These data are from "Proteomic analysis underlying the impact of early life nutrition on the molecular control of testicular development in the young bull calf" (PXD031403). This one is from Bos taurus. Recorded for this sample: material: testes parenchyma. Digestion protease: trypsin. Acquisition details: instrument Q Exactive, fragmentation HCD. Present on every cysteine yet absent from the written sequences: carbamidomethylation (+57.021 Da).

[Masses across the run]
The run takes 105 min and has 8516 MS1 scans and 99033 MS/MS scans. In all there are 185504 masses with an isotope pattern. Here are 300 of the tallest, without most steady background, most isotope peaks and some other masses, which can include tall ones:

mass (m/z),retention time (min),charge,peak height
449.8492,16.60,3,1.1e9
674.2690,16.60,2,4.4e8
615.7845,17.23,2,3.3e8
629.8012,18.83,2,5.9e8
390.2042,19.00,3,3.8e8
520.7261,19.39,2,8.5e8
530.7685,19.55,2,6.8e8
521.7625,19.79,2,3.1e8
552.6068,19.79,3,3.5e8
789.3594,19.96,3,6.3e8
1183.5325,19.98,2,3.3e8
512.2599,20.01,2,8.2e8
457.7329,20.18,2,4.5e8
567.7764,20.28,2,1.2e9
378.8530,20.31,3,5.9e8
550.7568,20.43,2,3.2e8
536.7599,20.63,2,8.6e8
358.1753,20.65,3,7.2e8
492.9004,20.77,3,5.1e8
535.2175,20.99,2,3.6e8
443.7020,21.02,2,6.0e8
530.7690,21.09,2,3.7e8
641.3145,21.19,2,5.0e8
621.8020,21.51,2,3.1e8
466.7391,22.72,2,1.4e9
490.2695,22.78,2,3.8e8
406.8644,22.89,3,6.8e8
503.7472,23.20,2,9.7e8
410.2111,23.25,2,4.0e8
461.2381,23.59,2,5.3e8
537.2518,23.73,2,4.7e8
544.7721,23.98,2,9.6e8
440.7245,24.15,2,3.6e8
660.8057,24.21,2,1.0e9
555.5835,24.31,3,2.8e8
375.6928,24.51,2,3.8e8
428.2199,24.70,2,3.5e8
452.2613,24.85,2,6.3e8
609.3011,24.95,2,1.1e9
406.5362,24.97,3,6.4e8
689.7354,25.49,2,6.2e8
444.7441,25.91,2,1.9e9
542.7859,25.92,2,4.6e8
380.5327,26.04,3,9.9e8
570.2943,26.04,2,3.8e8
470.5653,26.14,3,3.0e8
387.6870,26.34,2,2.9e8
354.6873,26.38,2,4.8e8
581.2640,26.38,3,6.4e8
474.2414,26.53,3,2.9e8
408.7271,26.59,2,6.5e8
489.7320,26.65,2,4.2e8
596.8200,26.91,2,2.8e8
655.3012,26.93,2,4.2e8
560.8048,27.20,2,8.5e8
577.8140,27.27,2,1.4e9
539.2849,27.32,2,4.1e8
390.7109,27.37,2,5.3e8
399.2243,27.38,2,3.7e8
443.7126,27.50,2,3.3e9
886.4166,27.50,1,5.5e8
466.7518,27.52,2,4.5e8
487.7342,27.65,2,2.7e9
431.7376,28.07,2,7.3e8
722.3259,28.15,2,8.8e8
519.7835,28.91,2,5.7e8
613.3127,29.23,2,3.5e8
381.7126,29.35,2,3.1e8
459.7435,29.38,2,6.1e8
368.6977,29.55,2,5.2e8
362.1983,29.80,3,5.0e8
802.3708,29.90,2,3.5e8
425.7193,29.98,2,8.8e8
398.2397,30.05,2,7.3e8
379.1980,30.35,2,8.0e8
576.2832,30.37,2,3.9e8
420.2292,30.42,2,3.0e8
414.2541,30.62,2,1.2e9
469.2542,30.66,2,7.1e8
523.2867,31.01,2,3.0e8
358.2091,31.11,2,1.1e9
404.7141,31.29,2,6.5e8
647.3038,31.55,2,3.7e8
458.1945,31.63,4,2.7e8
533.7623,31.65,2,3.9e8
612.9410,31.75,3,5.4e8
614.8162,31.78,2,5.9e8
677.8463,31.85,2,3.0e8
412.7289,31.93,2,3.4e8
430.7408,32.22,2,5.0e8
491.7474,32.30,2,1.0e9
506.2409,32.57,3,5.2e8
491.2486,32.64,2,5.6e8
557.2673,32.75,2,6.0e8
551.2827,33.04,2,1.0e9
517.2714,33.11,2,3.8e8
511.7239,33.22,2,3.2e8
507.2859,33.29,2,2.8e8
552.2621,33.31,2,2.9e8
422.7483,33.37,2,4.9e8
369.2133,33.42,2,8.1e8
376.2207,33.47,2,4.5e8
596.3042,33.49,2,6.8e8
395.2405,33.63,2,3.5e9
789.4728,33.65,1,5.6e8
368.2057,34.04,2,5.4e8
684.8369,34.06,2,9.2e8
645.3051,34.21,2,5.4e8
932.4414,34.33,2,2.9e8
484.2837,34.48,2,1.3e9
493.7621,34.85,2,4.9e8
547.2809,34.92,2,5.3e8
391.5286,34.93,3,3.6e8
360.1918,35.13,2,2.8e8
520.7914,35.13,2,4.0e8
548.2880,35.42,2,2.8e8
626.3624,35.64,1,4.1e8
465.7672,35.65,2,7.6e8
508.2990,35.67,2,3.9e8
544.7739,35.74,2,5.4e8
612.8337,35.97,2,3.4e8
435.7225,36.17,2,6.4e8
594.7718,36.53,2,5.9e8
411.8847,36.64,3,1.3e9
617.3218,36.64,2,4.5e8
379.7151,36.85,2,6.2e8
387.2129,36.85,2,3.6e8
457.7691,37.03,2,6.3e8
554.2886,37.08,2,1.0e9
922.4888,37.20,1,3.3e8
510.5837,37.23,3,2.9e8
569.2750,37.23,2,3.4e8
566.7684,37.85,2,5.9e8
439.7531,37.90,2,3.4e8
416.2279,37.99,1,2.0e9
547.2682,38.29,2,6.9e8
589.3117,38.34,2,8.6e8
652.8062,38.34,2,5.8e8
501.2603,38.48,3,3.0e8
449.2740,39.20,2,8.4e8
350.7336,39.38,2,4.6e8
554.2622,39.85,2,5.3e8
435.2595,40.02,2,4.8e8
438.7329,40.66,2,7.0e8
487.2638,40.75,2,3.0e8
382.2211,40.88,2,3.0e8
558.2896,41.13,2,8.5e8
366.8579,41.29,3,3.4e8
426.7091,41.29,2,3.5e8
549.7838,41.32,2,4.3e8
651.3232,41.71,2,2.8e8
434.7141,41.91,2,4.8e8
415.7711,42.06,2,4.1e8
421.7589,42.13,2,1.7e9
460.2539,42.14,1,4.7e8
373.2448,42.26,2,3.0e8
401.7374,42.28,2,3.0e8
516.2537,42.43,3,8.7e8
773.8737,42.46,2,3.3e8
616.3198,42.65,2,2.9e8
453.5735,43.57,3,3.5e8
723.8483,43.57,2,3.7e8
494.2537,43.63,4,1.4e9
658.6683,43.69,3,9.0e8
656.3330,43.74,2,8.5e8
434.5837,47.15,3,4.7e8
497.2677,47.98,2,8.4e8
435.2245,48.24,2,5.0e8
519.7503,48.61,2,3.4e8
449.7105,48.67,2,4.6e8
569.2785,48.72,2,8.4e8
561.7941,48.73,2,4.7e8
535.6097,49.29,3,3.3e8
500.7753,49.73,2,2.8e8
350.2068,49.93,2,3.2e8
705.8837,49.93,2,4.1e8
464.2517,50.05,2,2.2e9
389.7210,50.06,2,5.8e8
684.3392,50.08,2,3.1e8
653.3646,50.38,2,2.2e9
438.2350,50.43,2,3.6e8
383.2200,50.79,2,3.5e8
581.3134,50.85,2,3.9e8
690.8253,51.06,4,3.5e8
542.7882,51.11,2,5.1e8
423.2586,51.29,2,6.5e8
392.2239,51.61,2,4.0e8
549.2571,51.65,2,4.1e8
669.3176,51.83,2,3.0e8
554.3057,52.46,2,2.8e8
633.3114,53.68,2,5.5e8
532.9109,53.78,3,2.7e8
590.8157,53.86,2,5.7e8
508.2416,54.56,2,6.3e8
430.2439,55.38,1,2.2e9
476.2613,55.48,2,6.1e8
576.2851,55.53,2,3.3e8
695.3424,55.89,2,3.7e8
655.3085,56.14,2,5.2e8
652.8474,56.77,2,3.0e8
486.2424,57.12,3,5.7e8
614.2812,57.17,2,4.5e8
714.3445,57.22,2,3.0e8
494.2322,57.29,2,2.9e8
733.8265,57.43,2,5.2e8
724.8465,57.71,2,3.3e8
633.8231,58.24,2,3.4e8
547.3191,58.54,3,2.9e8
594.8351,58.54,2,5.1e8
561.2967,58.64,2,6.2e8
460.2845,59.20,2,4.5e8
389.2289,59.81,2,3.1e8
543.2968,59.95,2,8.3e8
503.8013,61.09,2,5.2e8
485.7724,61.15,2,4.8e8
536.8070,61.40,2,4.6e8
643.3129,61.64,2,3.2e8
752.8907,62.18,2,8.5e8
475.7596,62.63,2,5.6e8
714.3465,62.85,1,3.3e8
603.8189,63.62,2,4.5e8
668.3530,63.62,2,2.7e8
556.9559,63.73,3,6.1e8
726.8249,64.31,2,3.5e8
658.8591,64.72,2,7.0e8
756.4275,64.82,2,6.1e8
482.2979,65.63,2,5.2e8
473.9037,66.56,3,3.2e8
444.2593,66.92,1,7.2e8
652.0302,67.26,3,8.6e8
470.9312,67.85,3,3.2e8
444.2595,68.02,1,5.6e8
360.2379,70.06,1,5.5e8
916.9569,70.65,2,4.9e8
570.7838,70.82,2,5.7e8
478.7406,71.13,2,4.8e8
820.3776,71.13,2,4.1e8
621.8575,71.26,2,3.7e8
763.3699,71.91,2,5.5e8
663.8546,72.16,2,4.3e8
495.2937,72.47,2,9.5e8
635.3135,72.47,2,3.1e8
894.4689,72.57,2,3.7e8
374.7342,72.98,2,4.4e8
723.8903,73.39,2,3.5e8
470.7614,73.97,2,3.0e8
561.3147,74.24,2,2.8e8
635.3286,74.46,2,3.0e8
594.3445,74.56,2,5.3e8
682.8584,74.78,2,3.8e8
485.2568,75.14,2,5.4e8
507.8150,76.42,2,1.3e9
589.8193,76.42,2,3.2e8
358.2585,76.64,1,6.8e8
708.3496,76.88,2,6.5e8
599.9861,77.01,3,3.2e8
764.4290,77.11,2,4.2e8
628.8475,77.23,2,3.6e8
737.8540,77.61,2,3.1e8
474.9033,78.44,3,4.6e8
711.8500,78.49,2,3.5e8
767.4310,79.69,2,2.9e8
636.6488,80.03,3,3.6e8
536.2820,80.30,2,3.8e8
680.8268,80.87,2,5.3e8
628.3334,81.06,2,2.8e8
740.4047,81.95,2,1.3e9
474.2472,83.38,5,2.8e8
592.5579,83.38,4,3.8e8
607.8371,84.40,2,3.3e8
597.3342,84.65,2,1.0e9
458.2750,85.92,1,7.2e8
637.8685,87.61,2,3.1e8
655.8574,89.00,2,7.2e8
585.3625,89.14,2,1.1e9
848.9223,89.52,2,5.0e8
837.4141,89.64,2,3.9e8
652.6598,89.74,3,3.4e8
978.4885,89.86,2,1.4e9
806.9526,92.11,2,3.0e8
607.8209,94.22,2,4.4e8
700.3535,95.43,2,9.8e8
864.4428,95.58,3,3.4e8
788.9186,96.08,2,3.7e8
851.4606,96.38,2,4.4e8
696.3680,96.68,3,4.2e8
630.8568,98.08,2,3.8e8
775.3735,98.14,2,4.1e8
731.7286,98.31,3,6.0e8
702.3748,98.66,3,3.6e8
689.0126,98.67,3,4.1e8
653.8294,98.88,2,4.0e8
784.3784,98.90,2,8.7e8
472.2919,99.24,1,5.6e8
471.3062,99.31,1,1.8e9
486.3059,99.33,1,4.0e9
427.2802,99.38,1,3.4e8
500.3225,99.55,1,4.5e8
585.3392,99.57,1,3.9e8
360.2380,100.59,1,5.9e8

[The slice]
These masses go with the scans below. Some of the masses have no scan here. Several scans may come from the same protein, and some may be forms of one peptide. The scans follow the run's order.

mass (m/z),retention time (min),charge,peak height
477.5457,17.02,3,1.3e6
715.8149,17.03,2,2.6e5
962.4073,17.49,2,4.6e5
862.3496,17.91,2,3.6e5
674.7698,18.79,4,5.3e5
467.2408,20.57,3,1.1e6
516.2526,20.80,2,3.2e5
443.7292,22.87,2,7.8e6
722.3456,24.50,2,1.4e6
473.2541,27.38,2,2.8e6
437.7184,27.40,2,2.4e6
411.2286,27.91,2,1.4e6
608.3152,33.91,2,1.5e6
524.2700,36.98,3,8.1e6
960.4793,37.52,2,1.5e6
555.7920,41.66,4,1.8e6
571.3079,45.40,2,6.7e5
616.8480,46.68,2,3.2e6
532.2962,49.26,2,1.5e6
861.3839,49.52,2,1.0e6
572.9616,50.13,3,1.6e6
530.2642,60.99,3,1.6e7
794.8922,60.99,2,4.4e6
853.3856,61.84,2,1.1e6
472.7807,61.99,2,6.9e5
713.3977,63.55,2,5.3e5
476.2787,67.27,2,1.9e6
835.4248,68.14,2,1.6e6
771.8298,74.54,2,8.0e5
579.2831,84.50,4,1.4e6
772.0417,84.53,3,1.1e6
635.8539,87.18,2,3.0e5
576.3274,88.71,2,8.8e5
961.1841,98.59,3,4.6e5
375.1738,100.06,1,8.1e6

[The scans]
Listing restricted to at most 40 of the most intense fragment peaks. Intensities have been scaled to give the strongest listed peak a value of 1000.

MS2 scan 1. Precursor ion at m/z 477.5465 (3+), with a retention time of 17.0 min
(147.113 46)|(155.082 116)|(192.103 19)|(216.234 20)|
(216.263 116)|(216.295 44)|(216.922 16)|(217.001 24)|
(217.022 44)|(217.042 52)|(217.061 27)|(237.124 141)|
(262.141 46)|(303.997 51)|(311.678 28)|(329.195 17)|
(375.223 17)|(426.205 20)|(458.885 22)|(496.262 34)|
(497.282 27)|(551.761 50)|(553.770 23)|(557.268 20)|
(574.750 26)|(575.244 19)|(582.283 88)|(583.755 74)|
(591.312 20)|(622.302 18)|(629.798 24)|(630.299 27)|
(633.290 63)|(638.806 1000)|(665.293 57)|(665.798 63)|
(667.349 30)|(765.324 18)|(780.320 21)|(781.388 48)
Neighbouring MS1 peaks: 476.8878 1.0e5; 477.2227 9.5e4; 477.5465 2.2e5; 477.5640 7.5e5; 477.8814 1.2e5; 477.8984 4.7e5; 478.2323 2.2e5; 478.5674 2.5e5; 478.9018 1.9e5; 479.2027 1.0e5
Matched peaks: 147.113 y1, 262.141 y2, 375.223 y3, 583.755 y10++, 665.293 y11++, 765.324 b6, 551.761 y10-CH4SO++, 574.750 y10-H2O++, 575.244 y10-NH3++, 633.290 y11-CH4SO++, 237.124 a2, 665.798 y11++ isotope
ID: TYDRDNSGM(ox)IDK (99%)

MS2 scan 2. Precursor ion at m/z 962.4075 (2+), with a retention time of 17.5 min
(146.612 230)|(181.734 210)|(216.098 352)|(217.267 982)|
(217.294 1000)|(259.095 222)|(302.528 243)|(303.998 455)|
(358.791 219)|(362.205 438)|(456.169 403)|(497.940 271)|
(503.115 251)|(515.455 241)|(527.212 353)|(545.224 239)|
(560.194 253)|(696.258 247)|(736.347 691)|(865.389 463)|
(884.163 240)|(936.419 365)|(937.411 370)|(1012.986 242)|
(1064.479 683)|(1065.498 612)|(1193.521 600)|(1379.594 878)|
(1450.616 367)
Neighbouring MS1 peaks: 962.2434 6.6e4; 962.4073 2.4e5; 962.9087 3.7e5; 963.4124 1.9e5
Matched peaks: 362.205 y3, 736.347 y7, 865.389 y8, 936.419 y9, 1064.479 y11, 1193.521 y12, 1379.594 y14, 1450.616 y15, 259.095 b2, 545.224 b5, 456.169 b4-H2O, 527.212 b5-H2O, 216.098 int. SQ
ID: EESQAGEEGAAEGTSETNK (99%)

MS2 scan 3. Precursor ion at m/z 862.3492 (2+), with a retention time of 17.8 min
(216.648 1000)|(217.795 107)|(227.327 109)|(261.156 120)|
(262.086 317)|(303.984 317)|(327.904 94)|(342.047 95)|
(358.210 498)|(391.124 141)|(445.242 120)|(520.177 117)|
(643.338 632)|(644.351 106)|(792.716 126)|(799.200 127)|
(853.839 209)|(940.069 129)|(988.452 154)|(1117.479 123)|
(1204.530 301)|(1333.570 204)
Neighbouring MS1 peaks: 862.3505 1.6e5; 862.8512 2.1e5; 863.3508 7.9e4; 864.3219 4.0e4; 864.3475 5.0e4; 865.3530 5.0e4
Matched peaks: 261.156 y2, 358.210 y3, 445.242 y4, 643.338 y6, 988.452 y9, 1117.479 y10, 1204.530 y11, 1333.570 y12, 262.086 b2, 391.124 b3, 520.177 b4, 853.839 precursor-NH3++
ID: M(ox)NEESECANPTSPNK (99%)

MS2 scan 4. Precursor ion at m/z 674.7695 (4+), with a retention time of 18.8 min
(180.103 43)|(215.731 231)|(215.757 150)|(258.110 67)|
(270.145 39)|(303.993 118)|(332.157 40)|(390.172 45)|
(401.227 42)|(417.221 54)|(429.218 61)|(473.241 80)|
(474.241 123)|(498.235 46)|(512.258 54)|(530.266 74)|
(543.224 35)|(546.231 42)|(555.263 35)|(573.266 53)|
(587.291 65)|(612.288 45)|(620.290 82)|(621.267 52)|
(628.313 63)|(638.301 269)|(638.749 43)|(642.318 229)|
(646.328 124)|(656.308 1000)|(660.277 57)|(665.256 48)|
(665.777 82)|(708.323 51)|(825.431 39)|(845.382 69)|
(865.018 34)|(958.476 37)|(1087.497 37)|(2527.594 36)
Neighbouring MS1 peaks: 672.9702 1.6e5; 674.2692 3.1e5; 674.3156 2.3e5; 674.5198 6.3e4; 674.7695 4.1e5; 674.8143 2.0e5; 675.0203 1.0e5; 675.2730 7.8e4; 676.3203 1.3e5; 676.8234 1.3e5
Matched peaks: nothing assigned
ID: unassigned

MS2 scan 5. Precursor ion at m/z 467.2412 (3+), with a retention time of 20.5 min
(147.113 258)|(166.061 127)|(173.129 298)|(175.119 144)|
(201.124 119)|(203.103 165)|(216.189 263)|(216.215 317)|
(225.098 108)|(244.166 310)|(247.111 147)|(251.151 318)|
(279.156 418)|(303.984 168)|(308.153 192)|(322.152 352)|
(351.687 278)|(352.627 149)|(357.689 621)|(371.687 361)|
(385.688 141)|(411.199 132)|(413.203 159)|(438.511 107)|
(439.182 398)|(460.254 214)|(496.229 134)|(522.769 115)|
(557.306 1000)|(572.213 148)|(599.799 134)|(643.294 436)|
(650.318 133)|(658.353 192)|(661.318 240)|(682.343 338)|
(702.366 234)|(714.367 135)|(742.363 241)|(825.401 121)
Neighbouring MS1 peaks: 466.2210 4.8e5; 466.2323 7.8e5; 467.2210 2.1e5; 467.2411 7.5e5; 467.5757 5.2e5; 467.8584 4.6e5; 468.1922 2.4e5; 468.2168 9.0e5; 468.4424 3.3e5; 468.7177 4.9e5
Matched peaks: 147.113 y1, 460.254 y4, 557.306 y5, 279.156 y5++, 658.353 y6, 225.098 b2, 496.229 b4, 643.294 b5, 322.152 b5++, 742.363 b6, 371.687 b6++, 825.401 b7-H2O, 413.203 b7-H2O++, 714.367 a6, 173.129 int. VT-CO, 201.124 int. VT, 411.199 int. PGQQ
ID: SHRDFVTPGQQK (99%)

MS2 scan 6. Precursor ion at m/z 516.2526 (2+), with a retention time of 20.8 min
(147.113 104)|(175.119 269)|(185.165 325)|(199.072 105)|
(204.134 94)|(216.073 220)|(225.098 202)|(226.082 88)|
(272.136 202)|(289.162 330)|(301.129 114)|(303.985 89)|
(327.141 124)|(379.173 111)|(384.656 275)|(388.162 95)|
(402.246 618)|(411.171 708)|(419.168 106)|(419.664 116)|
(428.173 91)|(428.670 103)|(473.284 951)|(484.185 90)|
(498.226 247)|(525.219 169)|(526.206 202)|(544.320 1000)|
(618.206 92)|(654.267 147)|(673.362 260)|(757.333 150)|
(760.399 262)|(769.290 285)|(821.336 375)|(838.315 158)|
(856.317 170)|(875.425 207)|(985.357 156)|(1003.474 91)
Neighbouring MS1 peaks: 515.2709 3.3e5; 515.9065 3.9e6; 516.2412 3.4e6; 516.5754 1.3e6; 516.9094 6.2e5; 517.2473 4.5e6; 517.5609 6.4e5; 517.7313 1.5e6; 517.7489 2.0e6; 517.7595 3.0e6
Matched peaks: nothing assigned
ID: none found
Some peaks fit a peptide that may have been co-isolated: QNYHQDSEAAINR/3 at m/z 515.91, with 175.119 y1, 289.162 y2, 402.246 y3, 473.284 y4, 544.320 y5, 673.362 y6, 760.399 y7, 875.425 y8, 1003.474 y9

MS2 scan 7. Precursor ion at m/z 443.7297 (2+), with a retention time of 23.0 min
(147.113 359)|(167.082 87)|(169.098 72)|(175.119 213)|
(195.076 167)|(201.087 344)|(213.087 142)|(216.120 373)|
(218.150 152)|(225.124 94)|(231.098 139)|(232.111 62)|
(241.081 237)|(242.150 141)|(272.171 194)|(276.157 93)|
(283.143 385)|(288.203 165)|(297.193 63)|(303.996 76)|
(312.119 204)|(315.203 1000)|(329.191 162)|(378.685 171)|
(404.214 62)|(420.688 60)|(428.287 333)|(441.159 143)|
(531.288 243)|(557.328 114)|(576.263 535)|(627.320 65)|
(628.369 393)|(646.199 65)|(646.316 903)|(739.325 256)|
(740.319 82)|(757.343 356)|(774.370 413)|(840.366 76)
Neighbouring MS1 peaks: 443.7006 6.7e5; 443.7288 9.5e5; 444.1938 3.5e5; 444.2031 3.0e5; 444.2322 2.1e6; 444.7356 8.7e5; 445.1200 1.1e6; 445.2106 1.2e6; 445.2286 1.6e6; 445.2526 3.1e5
Matched peaks: 147.113 y1, 218.150 y2, 315.203 y3, 428.287 y4, 557.328 y5, 628.369 y6, 297.193 y3-H2O, 241.081 b2-H2O, 312.119 b3-H2O, 441.159 b4-H2O, 231.098 a2
ID: EEAEIPAK (99%)

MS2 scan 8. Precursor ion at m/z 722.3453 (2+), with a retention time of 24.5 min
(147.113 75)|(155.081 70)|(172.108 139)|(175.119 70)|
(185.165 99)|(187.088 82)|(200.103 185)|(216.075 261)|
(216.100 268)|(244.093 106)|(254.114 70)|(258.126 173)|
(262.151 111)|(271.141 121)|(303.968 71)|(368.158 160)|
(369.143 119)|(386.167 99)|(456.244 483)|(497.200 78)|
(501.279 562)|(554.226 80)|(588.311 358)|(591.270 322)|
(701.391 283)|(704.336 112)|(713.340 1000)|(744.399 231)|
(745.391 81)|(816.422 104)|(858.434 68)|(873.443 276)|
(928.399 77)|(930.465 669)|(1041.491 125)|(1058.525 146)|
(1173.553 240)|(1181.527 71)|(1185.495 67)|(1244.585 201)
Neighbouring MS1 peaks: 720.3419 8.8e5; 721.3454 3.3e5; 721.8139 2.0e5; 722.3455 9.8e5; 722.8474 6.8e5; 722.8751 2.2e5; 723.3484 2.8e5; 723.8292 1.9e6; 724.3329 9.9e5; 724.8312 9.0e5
Matched peaks: 175.119 y1, 262.151 y2, 501.279 y5, 588.311 y6, 701.391 y7, 816.422 y8, 873.443 y9, 930.465 y10, 1058.525 y11, 1173.553 y12, 1244.585 y13, 200.103 b2, 271.141 b3, 386.167 b4, 1041.491 y11-NH3, 254.114 b3-NH3, 368.158 b4-H2O, 369.143 b4-NH3, 497.200 b5-NH3, 554.226 b6-NH3, 172.108 a2, 713.340 precursor-H2O++, 216.100 int. DQ-CO, 244.093 int. DQ
ID: QAADQGGDLSPAASR (99%)

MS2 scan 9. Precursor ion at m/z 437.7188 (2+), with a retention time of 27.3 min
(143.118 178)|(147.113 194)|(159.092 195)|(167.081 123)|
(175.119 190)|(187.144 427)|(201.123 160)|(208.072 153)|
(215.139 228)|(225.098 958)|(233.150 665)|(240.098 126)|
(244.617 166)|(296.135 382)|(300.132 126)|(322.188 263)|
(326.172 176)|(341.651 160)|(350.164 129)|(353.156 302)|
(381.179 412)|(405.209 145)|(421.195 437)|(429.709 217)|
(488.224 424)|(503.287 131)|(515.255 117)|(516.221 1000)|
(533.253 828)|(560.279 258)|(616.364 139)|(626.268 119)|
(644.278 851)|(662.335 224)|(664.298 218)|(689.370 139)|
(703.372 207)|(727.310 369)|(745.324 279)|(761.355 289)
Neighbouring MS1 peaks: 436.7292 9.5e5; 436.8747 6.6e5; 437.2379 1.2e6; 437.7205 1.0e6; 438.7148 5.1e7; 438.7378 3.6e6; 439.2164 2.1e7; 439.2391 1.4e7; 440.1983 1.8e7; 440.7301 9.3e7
Matched peaks: 147.113 y1, 664.298 y6, 761.355 y7, 381.179 y7++
ID: LPAEMEGK (45%); alternatively anything else (55%)
Looks chimeric with: SHAGYQTI/2 at m/z 438.72, with 225.098 b2, 233.150 y2, 296.135 b3, 353.156 b4, 516.221 b5, 644.278 b6, 745.324 b7

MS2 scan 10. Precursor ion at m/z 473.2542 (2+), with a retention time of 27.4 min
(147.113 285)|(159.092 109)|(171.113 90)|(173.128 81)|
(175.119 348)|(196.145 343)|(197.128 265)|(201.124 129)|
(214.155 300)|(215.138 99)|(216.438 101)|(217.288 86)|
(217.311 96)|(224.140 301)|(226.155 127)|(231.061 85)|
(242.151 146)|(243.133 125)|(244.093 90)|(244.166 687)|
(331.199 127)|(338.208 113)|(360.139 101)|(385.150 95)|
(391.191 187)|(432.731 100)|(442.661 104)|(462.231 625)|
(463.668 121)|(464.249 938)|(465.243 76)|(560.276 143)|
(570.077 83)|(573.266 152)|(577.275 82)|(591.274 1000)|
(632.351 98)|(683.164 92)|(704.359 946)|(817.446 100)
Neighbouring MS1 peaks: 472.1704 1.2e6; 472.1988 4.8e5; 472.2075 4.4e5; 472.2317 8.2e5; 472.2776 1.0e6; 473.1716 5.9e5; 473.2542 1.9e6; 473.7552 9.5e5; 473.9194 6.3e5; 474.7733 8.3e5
Matched peaks: 175.119 y1, 391.191 y3, 462.231 y4, 591.274 y5, 704.359 y6, 817.446 y7, 242.151 b2, 573.266 y5-H2O, 224.140 b2-H2O, 338.208 b3-NH3, 214.155 a2, 464.249 precursor-H2O++, 215.138 int. IE-CO, 243.133 int. IE
ID: QLIEASER (99%)

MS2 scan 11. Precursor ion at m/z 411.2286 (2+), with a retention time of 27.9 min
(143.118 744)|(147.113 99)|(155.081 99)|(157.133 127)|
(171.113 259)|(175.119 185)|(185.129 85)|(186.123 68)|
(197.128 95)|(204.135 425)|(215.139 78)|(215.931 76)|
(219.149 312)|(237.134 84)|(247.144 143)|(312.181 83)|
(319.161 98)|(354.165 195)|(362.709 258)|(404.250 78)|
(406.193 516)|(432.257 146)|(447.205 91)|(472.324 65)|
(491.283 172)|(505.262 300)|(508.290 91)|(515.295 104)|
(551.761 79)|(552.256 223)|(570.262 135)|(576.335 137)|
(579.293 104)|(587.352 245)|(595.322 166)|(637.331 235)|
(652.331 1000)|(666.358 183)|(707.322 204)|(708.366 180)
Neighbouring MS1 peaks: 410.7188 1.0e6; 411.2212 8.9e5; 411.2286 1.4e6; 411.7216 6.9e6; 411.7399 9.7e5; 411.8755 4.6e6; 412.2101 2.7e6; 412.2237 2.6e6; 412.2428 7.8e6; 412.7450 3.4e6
Matched peaks: 175.119 y1, 508.290 y4, 637.331 y5, 708.366 y6, 185.129 b2, 157.133 a2
ID: LAEYVAR (90%)

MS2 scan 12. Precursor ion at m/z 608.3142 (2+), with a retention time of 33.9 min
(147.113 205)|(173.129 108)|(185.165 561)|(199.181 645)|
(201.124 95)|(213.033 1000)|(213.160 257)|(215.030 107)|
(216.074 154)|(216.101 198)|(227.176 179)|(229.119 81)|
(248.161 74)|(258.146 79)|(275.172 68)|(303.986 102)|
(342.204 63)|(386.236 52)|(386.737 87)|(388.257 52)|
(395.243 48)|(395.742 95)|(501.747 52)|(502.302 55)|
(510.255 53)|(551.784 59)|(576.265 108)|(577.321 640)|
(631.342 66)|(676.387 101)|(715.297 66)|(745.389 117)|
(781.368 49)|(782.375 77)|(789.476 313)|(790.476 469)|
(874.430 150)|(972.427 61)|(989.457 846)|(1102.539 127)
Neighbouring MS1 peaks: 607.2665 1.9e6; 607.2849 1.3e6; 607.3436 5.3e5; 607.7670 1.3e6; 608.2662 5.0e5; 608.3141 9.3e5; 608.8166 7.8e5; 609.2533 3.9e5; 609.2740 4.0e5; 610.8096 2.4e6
Matched peaks: 147.113 y1, 275.172 y2, 388.257 y3, 502.302 y4, 631.342 y5, 745.389 y6, 874.430 y7, 989.457 y8, 1102.539 y9, 227.176 b2, 342.204 b3, 258.146 y2-NH3, 972.427 y8-NH3, 199.181 a2
ID: LLDENENLQK (99%)

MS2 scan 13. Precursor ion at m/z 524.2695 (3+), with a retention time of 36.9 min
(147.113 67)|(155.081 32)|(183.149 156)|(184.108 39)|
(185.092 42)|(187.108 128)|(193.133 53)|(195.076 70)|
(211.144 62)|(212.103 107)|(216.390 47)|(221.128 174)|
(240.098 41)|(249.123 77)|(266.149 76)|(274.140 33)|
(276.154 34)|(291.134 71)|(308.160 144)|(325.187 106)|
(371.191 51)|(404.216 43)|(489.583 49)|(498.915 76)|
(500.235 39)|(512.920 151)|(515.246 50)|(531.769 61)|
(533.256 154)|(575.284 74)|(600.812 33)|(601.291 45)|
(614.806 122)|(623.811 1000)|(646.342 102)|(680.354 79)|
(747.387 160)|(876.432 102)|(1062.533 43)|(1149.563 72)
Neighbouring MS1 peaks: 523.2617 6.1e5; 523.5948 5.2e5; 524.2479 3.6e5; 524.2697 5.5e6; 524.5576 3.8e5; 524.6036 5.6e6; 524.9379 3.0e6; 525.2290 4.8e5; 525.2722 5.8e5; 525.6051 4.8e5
Matched peaks: 147.113 y1, 276.154 y2, 1149.563 y10, 575.284 y10++, 623.811 y11++, 680.354 y12++, 212.103 b2, 325.187 b3, 614.806 y11-H2O++, 195.076 b2-NH3, 308.160 b3-NH3, 184.108 a2, 183.149 int. PL-CO, 211.144 int. PL
ID: NPLPYGSHNTTLEK (75%); alternatively anything else (25%)

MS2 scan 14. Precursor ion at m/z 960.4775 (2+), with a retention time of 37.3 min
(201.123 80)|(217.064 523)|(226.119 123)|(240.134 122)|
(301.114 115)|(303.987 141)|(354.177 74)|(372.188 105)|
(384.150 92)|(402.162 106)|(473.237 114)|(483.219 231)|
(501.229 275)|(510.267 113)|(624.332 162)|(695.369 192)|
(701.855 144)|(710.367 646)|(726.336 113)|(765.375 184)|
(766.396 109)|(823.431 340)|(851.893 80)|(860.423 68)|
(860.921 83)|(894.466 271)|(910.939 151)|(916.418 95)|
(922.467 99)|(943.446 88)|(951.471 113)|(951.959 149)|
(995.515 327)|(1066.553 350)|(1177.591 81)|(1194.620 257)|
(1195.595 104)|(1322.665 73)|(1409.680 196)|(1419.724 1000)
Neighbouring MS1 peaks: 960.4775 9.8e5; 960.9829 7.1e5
Matched peaks: 624.332 y6, 695.369 y7, 766.396 y8, 823.431 y9, 894.466 y10, 995.515 y11, 1066.553 y12, 1194.620 y13, 1322.665 y14, 1419.724 y15, 710.367 y15++, 860.423 y18++, 910.939 y19++, 201.123 b2, 372.188 b4, 501.229 b5, 726.336 b7, 1177.591 y13-NH3, 701.855 y15-NH3++, 851.893 y18-NH3++, 354.177 b4-H2O, 483.219 b5-H2O, 473.237 a5, 951.471 precursor-H2O++, 951.959 precursor-NH3++, 226.119 int. PQ, 301.114 int. NGQ(deam), 402.162 int. TNGQ(deam), 860.921 y18++ isotope
ID: VTNGQ(deam)PQQATAGAASGGYIK (75%); alternatively VTN(deam)GQPQQATAGAASGGYIK (20%)
Too few site-determining ions to place the modification firmly.

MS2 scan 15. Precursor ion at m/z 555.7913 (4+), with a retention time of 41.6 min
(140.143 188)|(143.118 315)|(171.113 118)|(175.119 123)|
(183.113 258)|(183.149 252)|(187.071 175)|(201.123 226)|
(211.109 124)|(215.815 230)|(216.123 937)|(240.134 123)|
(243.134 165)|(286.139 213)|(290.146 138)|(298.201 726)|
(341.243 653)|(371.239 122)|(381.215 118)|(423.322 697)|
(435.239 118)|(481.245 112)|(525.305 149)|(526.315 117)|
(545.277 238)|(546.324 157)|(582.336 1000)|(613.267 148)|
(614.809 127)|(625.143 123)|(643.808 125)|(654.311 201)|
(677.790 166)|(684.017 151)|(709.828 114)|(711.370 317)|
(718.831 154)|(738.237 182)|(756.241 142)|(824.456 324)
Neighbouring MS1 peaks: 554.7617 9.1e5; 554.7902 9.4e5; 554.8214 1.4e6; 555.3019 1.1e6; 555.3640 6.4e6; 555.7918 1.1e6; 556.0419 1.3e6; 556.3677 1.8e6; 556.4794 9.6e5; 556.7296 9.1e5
Matched peaks: 175.119 y1, 435.239 y3, 643.808 y11++, 684.017 y18+++, 171.113 b2, 371.239 y3-CH4SO, 143.118 a2
ID: AVPIAQKPEPHSLSNDTLM(ox)R (30%); alternatively anything else (70%)

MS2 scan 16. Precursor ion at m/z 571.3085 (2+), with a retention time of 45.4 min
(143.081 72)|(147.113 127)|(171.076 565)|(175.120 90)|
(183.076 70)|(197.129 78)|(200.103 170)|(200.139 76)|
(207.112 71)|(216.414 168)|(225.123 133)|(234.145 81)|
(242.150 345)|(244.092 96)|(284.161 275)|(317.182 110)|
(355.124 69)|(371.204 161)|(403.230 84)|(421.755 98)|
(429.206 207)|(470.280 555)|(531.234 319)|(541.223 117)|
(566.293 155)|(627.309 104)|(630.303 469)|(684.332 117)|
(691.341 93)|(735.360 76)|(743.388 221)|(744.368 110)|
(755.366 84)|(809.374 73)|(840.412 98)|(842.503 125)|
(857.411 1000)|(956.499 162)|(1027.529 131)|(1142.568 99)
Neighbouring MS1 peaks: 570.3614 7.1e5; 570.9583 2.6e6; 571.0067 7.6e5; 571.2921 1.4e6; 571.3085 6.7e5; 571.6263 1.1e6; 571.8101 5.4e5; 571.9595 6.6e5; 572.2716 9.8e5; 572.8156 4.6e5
Matched peaks: 147.113 y1, 234.145 y2, 842.503 y8, 421.755 y8++, 470.280 y9++
ID: SDPPTLLSPSK (90%)
Looks chimeric with: LQAQQDAVNIVCHSK/3 at m/z 570.96, with 242.150 b2, 371.204 y3, 531.234 y4, 630.303 y5, 684.332 b6, 743.388 y6, 755.366 b7, 956.499 y8, 1142.568 y10

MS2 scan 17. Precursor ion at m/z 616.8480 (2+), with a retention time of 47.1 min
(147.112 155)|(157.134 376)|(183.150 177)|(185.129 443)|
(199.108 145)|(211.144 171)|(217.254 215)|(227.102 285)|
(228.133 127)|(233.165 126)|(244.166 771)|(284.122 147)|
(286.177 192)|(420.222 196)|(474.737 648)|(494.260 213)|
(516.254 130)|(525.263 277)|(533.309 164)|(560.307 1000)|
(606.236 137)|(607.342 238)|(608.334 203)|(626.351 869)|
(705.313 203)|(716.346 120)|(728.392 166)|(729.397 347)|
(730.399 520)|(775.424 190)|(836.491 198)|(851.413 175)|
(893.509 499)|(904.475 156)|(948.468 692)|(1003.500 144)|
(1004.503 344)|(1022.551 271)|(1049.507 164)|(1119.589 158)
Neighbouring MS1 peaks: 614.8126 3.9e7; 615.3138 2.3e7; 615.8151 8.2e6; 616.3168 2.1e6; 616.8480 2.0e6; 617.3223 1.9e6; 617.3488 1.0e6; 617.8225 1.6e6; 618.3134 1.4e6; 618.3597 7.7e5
Matched peaks: 147.112 y1, 244.166 y2, 626.351 y6, 836.491 y8, 893.509 y9, 1022.551 y10, 560.307 y11++, 211.144 b2, 494.260 b5, 607.342 b6, 183.150 a2, 608.334 precursor-NH3++, 199.108 int. TP, 227.102 int. PE, 284.122 int. PEG
ID: IPEGPIPPSTPK (99%)

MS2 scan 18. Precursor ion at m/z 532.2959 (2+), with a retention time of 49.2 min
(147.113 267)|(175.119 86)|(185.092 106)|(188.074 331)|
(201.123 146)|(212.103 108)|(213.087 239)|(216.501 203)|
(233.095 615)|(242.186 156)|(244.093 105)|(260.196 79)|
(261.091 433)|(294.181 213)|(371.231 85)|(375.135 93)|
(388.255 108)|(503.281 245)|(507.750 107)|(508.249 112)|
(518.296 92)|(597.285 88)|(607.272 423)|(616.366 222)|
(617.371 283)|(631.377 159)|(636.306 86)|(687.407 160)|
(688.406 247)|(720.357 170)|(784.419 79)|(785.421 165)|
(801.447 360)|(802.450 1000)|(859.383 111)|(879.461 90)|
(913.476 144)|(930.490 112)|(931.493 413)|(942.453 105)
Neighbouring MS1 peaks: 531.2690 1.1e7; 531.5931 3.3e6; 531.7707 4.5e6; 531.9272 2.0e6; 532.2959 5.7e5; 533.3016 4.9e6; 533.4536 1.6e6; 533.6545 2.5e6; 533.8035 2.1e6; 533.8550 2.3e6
Matched peaks: 175.119 y1, 518.296 y4, 631.377 y5, 879.461 y7
ID: LATM(ox)LETLR (90%)
Looks chimeric with: MENALDQLK/2 at m/z 531.27, with 147.113 y1, 260.196 y2, 261.091 b2, 375.135 b3, 388.255 y3, 503.281 y4, 616.366 y5, 687.407 y6, 801.447 y7, 930.490 y8

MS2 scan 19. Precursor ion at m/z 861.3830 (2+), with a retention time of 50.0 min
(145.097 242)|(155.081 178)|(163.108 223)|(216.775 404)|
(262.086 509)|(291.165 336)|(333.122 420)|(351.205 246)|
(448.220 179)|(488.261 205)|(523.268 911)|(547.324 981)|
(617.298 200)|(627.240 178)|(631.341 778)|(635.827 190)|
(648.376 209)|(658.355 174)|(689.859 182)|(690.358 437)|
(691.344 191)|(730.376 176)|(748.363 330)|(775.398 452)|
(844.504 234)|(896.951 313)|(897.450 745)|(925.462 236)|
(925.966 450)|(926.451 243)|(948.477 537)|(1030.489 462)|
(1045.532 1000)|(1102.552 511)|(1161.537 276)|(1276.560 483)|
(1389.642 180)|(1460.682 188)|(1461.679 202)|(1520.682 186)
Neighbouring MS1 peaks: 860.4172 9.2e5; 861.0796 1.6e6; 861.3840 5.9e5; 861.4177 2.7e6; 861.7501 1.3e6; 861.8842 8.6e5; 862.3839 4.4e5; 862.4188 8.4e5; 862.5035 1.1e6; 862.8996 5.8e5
Matched peaks: 488.261 y4, 617.298 y5, 730.376 y6, 1030.489 y9, 1161.537 y10, 1276.560 y11, 1389.642 y12, 1460.682 y13, 262.086 b2, 333.122 b3, 1461.679 y13 isotope
ID: NM(ox)ALDMGNEIEAQNR (99%)

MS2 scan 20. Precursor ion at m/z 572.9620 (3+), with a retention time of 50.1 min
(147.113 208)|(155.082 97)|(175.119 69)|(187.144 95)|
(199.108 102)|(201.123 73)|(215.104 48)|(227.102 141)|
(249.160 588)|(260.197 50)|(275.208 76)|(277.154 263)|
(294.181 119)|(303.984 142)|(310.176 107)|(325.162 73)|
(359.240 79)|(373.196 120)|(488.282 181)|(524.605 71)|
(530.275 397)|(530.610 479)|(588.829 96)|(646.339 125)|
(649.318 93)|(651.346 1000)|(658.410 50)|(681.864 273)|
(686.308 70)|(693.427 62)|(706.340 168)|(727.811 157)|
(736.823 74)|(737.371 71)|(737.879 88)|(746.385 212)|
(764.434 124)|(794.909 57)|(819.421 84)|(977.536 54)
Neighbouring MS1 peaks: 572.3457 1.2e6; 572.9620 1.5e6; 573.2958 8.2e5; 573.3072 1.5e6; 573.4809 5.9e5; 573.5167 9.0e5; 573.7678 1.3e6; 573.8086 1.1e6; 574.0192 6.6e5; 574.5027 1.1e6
Matched peaks: 147.113 y1, 275.208 y2, 693.427 y6, 588.829 y10++, 646.339 y11++, 681.864 y12++, 746.385 y13++, 794.909 y14++, 530.275 y14+++, 737.371 y13-H2O++, 737.879 y13-NH3++, 530.610 y14+++ isotope
ID: AGPEADAQFHFTGIKK (99%)

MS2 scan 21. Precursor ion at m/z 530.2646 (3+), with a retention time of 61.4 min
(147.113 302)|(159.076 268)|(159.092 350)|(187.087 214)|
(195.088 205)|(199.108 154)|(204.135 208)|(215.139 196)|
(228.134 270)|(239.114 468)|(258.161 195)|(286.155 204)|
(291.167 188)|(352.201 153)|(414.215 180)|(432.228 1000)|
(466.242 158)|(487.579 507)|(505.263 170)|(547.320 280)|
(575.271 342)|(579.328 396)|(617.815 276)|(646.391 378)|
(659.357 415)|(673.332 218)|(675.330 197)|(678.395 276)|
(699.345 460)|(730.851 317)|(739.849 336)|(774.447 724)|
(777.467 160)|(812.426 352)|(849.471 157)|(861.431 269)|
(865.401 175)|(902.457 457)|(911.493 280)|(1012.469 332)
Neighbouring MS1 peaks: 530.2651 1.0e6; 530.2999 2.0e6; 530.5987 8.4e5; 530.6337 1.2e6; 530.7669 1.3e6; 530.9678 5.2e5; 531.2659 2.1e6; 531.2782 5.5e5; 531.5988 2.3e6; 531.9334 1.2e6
Relative to scan 20, the neutral mass is about 128.09 Da lighter. The peaks in common include scan 20's y1. Shifted by that mass, divided by the ion's charge: that scan's y12++ to 617.815 (y11++ here), y14++ to 730.851 (y13++ here), y14+++ to 487.579 (y13+++ here).
Matched peaks: 147.113 y1, 849.471 y7, 617.815 y11++, 730.851 y13++, 487.579 y13+++, 547.320 y5-H2O, 673.332 y12-H2O++
ID: AGPEADAQFHFTGIK (90%)

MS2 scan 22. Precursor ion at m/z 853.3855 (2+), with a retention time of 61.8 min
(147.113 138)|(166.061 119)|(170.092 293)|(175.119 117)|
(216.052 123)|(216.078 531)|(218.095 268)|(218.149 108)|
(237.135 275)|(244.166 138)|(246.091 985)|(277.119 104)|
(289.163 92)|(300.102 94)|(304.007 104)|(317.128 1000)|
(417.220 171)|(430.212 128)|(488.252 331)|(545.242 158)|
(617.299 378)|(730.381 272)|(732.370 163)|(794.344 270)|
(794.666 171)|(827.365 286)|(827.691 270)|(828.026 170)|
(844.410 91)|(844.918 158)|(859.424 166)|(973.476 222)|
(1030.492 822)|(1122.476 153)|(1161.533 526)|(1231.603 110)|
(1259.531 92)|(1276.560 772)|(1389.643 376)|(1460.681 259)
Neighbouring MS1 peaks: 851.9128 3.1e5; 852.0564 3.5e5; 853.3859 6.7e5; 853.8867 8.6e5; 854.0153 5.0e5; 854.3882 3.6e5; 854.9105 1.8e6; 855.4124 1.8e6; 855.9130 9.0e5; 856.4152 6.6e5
Compared with scan 19, the neutral mass is about 16.00 Da lighter. Recurring here: scan 19's y5, y6, y9, y10, y11, y12 and y13. Shifted by that mass: that scan's b2 to 246.091, b3 to 317.128.
Matched peaks: 175.119 y1, 289.163 y2, 417.220 y3, 617.299 y5, 730.381 y6, 859.424 y7, 973.476 y8, 1030.492 y9, 1161.533 y10, 1276.560 y11, 1389.643 y12, 1460.681 y13, 246.091 b2, 317.128 b3, 430.212 b4, 545.242 b5, 1259.531 y11-NH3, 300.102 b3-NH3, 218.095 a2
ID: NMALDMGNEIEAQNR (99%)

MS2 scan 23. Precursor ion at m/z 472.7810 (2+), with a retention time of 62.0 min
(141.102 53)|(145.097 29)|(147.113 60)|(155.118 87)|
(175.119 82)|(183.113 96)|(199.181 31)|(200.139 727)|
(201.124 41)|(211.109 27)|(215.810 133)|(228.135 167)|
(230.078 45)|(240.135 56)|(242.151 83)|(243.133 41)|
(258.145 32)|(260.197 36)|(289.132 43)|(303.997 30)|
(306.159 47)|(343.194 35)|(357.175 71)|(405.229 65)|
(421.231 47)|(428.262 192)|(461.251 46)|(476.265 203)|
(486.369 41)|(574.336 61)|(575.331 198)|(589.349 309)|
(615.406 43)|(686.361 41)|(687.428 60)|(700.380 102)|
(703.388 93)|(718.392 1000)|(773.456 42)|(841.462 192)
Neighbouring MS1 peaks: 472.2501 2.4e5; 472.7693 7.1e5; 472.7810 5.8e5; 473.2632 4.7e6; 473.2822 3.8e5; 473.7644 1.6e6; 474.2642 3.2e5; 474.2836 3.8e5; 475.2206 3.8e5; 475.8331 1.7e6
Matched peaks: 147.113 y1, 461.251 y3, 574.336 y4, 258.145 b3, 240.135 b3-H2O
ID: GTVLIWQK (90%)
Looks chimeric with: NIELAVMR/2 at m/z 473.26, with 175.119 y1, 228.135 b2, 306.159 y2, 357.175 b3, 405.229 y3, 476.265 y4, 589.349 y5, 718.392 y6

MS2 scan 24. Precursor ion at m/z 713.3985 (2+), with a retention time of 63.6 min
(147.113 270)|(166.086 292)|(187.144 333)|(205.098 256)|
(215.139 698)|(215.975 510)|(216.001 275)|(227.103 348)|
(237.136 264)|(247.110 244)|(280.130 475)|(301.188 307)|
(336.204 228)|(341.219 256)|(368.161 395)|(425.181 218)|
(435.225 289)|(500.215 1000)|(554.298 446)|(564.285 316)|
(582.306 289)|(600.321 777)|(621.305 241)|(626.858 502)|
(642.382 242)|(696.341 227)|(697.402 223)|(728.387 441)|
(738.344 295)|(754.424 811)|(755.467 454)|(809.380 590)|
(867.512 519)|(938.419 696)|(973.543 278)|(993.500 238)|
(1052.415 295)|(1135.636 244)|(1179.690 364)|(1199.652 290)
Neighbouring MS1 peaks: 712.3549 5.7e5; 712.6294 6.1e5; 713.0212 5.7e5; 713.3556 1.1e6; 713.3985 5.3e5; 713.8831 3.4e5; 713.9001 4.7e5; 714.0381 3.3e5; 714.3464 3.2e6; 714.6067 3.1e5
Matched peaks: 697.402 y6, 754.424 y7, 867.512 y8, 1179.690 y11, 247.110 b2
ID: VM(ox)QALLGPQSLPR (90%)

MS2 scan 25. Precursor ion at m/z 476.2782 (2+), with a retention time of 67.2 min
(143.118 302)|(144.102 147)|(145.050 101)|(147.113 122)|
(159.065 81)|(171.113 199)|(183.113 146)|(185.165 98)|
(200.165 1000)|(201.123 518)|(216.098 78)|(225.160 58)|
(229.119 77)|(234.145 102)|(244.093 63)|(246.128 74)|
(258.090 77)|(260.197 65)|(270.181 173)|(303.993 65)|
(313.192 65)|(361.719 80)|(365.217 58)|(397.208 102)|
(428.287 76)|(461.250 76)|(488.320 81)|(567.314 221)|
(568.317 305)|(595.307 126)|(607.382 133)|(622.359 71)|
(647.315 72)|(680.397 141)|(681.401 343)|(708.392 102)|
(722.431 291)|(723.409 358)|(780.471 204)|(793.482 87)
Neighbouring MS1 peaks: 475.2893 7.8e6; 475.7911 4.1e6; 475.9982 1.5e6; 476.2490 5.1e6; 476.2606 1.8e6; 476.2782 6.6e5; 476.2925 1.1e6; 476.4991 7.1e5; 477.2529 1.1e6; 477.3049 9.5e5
Matched peaks: 147.113 y1, 260.197 y2, 607.382 y5, 793.482 y7
ID: ASSVIFSLK (80%); alternatively ASLFSSVLK (10%)
The evidence is split between these peptides.

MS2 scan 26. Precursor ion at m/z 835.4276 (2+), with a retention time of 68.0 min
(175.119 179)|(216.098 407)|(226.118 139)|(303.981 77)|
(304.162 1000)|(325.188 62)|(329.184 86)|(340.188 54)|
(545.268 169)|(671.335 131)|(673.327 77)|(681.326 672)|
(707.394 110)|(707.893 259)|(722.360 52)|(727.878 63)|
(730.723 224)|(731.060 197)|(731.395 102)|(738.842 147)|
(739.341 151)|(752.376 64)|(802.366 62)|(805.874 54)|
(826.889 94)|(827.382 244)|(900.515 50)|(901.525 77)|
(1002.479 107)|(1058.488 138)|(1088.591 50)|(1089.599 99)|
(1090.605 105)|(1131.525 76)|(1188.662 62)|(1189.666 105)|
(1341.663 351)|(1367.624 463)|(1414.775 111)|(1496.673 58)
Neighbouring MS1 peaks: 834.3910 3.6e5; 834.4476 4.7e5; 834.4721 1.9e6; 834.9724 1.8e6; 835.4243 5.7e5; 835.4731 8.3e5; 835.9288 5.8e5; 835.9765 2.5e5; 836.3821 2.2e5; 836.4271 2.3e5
Matched peaks: 545.268 y5, 673.327 y6, 802.366 y7, 1002.479 y9, 1131.525 y10, 1341.663 y12, 671.335 y12++, 727.878 y13++, 216.098 b2, 329.184 b3, 340.188 int. PLE
ID: SQLPLESLEQPSRDA (99%)

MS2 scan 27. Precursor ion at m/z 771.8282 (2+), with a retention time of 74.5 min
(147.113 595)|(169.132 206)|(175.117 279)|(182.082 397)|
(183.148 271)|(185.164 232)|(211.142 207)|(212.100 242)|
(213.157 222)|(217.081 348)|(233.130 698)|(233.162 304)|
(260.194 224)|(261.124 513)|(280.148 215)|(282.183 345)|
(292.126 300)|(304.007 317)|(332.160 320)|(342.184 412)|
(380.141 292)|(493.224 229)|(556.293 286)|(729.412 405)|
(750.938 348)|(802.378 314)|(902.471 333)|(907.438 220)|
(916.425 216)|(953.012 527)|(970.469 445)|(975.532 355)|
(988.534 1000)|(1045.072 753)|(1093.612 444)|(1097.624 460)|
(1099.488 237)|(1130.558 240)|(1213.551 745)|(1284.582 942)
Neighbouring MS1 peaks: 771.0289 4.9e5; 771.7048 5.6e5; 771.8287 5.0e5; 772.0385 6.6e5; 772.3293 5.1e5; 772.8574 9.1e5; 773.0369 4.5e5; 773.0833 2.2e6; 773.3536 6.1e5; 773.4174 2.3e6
Matched peaks: 182.082 y1, 217.081 b2
ID: SEAPNWAAQDSGFY (60%); alternatively anything else (40%)

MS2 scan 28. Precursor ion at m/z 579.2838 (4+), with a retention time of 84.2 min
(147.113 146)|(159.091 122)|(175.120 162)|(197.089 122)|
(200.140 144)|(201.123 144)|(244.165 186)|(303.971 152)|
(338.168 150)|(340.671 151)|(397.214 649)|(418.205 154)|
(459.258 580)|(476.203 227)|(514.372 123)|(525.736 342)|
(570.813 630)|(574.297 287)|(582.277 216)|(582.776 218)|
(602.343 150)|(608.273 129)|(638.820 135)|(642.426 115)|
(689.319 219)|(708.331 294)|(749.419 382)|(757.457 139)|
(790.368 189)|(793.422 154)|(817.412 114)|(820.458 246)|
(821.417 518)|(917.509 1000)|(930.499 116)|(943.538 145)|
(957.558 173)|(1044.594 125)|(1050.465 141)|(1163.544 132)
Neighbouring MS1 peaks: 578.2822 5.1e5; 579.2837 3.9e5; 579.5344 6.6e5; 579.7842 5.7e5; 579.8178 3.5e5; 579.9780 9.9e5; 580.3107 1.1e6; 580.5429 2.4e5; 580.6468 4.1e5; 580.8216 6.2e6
Matched peaks: 175.120 y1, 418.205 y3, 574.297 y5, 689.319 y6, 790.368 y7, 476.203 b8++, 1050.465 b9, 525.736 b9++, 1163.544 b10, 582.277 b10++, 638.820 b11++, 582.776 b10++ isotope
ID: FHDHLGEDVLLFTTDGVNER (90%)

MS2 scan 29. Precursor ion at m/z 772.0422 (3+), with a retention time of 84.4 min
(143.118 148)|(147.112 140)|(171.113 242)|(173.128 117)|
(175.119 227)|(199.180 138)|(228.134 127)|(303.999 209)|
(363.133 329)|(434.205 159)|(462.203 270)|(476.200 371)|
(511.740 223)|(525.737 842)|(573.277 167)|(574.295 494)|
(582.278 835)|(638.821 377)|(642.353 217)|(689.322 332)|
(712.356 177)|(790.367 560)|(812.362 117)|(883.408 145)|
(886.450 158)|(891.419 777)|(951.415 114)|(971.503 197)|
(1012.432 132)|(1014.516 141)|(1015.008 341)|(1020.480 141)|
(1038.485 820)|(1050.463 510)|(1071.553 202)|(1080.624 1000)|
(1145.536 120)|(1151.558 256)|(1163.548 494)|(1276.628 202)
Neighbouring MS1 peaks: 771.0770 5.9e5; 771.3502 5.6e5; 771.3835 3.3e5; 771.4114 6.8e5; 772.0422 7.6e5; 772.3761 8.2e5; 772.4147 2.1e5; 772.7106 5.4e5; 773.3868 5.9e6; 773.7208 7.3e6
Same neutral mass as scan 28, at another charge and at about the same time. The peaks in common include that scan's b9++, b10, b10++, b11++, y1, y5, y6 and y7.
Matched peaks: 175.119 y1, 574.295 y5, 689.322 y6, 790.367 y7, 891.419 y8, 1038.485 y9, 1151.558 y10, 476.200 b8++, 1050.463 b9, 525.737 b9++, 1163.548 b10, 582.278 b10++, 1276.628 b11, 638.821 b11++, 712.356 b12++, 1020.480 y9-H2O, 1145.536 b10-H2O, 573.277 b10-H2O++, 143.118 int. LG-CO, 171.113 int. LG
ID: FHDHLGEDVLLFTTDGVNER (90%)

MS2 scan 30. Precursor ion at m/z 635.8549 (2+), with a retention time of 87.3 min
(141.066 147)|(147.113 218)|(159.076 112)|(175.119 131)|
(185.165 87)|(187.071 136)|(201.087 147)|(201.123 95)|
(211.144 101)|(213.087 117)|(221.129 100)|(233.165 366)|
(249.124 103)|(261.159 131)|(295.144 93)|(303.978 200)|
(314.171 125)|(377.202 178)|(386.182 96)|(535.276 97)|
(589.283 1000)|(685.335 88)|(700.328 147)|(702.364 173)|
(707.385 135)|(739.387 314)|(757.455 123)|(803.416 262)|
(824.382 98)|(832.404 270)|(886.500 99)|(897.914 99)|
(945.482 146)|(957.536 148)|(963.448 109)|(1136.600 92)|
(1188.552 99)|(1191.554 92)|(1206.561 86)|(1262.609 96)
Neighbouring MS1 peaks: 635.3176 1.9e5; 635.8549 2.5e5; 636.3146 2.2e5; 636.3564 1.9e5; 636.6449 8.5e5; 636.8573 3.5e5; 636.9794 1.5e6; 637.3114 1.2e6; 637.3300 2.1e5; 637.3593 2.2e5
Matched peaks: 175.119 y1, 757.455 y6, 886.500 y7, 957.536 y8, 201.087 b2, 314.171 b3
ID: AELAELEQLVR (90%)
Looks chimeric with: LFTFHADICTLPDTEK/3 at m/z 636.65, with 147.113 y1, 261.159 b2, 377.202 y3, 589.283 y5, 702.364 y6, 803.416 y7, 832.404 b7, 945.482 b8, 963.448 y8, 1191.554 y10, 1206.561 b10

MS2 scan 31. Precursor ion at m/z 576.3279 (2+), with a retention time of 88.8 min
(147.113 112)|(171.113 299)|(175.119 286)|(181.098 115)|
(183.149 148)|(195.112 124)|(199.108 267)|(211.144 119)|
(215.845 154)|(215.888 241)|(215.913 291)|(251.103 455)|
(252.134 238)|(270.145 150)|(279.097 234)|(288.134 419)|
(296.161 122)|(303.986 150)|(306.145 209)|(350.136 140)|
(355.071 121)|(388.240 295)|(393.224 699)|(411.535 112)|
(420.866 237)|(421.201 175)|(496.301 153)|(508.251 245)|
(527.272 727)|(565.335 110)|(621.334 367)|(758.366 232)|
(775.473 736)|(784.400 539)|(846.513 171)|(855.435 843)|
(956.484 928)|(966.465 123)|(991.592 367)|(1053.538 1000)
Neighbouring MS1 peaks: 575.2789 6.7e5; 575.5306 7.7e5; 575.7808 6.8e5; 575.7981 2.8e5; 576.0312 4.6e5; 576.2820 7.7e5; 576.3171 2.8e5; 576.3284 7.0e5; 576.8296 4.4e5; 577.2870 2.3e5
Matched peaks: 147.113 y1, 565.335 y5, 775.473 y7, 388.240 y7++, 846.513 y8, 306.145 b3, 288.134 b3-H2O
ID: ASFAPISFAIK (90%)

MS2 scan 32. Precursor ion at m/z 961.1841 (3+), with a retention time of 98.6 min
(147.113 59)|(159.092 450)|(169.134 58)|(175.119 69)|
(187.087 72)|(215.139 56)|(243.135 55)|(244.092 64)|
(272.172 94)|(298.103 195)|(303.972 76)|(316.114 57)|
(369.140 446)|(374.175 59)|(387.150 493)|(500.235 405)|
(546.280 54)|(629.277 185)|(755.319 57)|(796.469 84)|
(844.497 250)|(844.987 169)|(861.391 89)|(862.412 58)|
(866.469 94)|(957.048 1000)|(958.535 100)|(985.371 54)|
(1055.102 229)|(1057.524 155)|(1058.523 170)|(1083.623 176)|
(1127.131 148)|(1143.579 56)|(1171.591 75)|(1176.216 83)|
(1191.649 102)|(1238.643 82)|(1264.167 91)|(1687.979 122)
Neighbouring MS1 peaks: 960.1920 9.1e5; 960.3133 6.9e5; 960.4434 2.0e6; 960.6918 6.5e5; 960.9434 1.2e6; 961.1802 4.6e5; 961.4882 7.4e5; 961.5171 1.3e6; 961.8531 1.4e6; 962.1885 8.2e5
Matched peaks: 147.113 y1, 1687.979 y17, 844.497 y17++, 957.048 y20++, 1055.102 y22++, 1083.623 y23++, 1127.131 y24++, 1191.649 y25++, 316.114 b3, 387.150 b4, 500.235 b5, 629.277 b6, 298.103 b3-H2O, 369.140 b4-H2O, 755.319 b8-H2O, 215.139 int. TL, 243.135 int. LE
ID: (ac)-GESALESGPVPGAPAGGPVHAVTVVTLLEK (90%)

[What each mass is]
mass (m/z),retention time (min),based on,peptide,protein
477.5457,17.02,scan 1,TYDRDNSGM(ox)IDK,PDCD6
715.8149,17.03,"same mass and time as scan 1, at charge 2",TYDRDNSGM(ox)IDK,PDCD6
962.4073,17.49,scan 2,EESQAGEEGAAEGTSETNK,PAG1
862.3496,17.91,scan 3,M(ox)NEESECANPTSPNK,STK10
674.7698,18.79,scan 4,not assigned,-
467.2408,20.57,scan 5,SHRDFVTPGQQK,TMEM109
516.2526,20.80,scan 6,not assigned,-
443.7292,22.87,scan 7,EEAEIPAK,CAVIN3
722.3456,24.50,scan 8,QAADQGGDLSPAASR,STK10
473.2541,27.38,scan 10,QLIEASER,CDC42BPB
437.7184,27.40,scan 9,LPAEMEGK (only a guess),"THG1L, if the peptide is right"
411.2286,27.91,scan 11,LAEYVAR,SFSWAP
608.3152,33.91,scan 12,LLDENENLQK,PAG1
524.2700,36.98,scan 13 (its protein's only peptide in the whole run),NPLPYGSHNTTLEK (uncertain),"FASTKD1, if the peptide is right (rests on one peptide)"
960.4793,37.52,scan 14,VTNGQ(deam)PQQATAGAASGGYIK (site uncertain),SNAP23
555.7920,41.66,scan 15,AVPIAQKPEPHSLSNDTLM(ox)R (only a guess),"DIABLO, if the peptide is right"
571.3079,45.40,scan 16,SDPPTLLSPSK,STK10
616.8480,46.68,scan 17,IPEGPIPPSTPK,a variant or close relative of GLB1
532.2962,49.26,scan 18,LATM(ox)LETLR,CAVIN3
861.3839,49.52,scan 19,NM(ox)ALDMGNEIEAQNR,SNAP23
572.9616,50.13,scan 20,AGPEADAQFHFTGIKK,ATP5MK
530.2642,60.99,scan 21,AGPEADAQFHFTGIK,ATP5MK
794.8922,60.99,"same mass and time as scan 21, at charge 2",AGPEADAQFHFTGIK,ATP5MK
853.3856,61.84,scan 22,NMALDMGNEIEAQNR,SNAP23
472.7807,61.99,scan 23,GTVLIWQK,THG1L
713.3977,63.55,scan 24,VM(ox)QALLGPQSLPR,LMF2
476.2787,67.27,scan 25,ASSVIFSLK (uncertain),"ILKAP, if the peptide is right"
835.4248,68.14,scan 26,SQLPLESLEQPSRDA,CDC42BPB
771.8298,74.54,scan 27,SEAPNWAAQDSGFY (uncertain),"EIF3E, if the peptide is right"
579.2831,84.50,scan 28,FHDHLGEDVLLFTTDGVNER,GLB1
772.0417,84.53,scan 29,FHDHLGEDVLLFTTDGVNER,GLB1
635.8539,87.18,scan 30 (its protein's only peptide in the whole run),AELAELEQLVR,TRAF3IP1 (rests on one peptide)
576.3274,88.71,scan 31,ASFAPISFAIK,SFSWAP
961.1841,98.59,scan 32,(ac)-GESALESGPVPGAPAGGPVHAVTVVTLLEK,CAVIN3
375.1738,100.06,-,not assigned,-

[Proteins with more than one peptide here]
- Scans 2 and 12: 2 peptides of Phosphoprotein membrane anchor with glycosphingolipid microdomains 1 (PAG1, F1MQC1). These scans cover residues 264-292 of its 434 residues.
- Scans 3, 8 and 16: 3 peptides of Serine/threonine-protein kinase 10 (STK10, E1BK52). These scans cover residues 252-262, 428-442 and 939-953 of its 966 residues.
- Scans 7, 18 and 32: 3 peptides of Caveolae-associated protein 3 (CAVIN3, A4FV37). These scans cover residues 2-40 and 129-136 of its 260 residues.
- Scans 10 and 26: 2 peptides of Serine/threonine-protein kinase MRCK beta (CDC42BPB, E1BP72). These scans cover residues 548-555 and 1698-1712 of its 1712 residues.
- Scans 11 and 31: 2 peptides of Splicing factor, suppressor of white-apricot homolog (SFSWAP, A0A3Q1LYZ4). These scans cover residues 463-469 and 574-584 of its 994 residues.
- Scans 14, 19 and 22: 2 peptides of Synaptosomal-associated protein (SNAP23, A0ABZ3NNG4). These scans cover residues 133-152 and 179-193 of its 222 residues.
- Scans 17, 28 and 29: 2 peptides of Beta-galactosidase (GLB1, Q58D55) or of its close relatives.
- Scans 20 and 21: 2 peptides of ATP synthase F(0) complex subunit k, mitochondrial (ATP5MK, Q3ZBI7). These scans cover residues 2-17 of its 58 residues.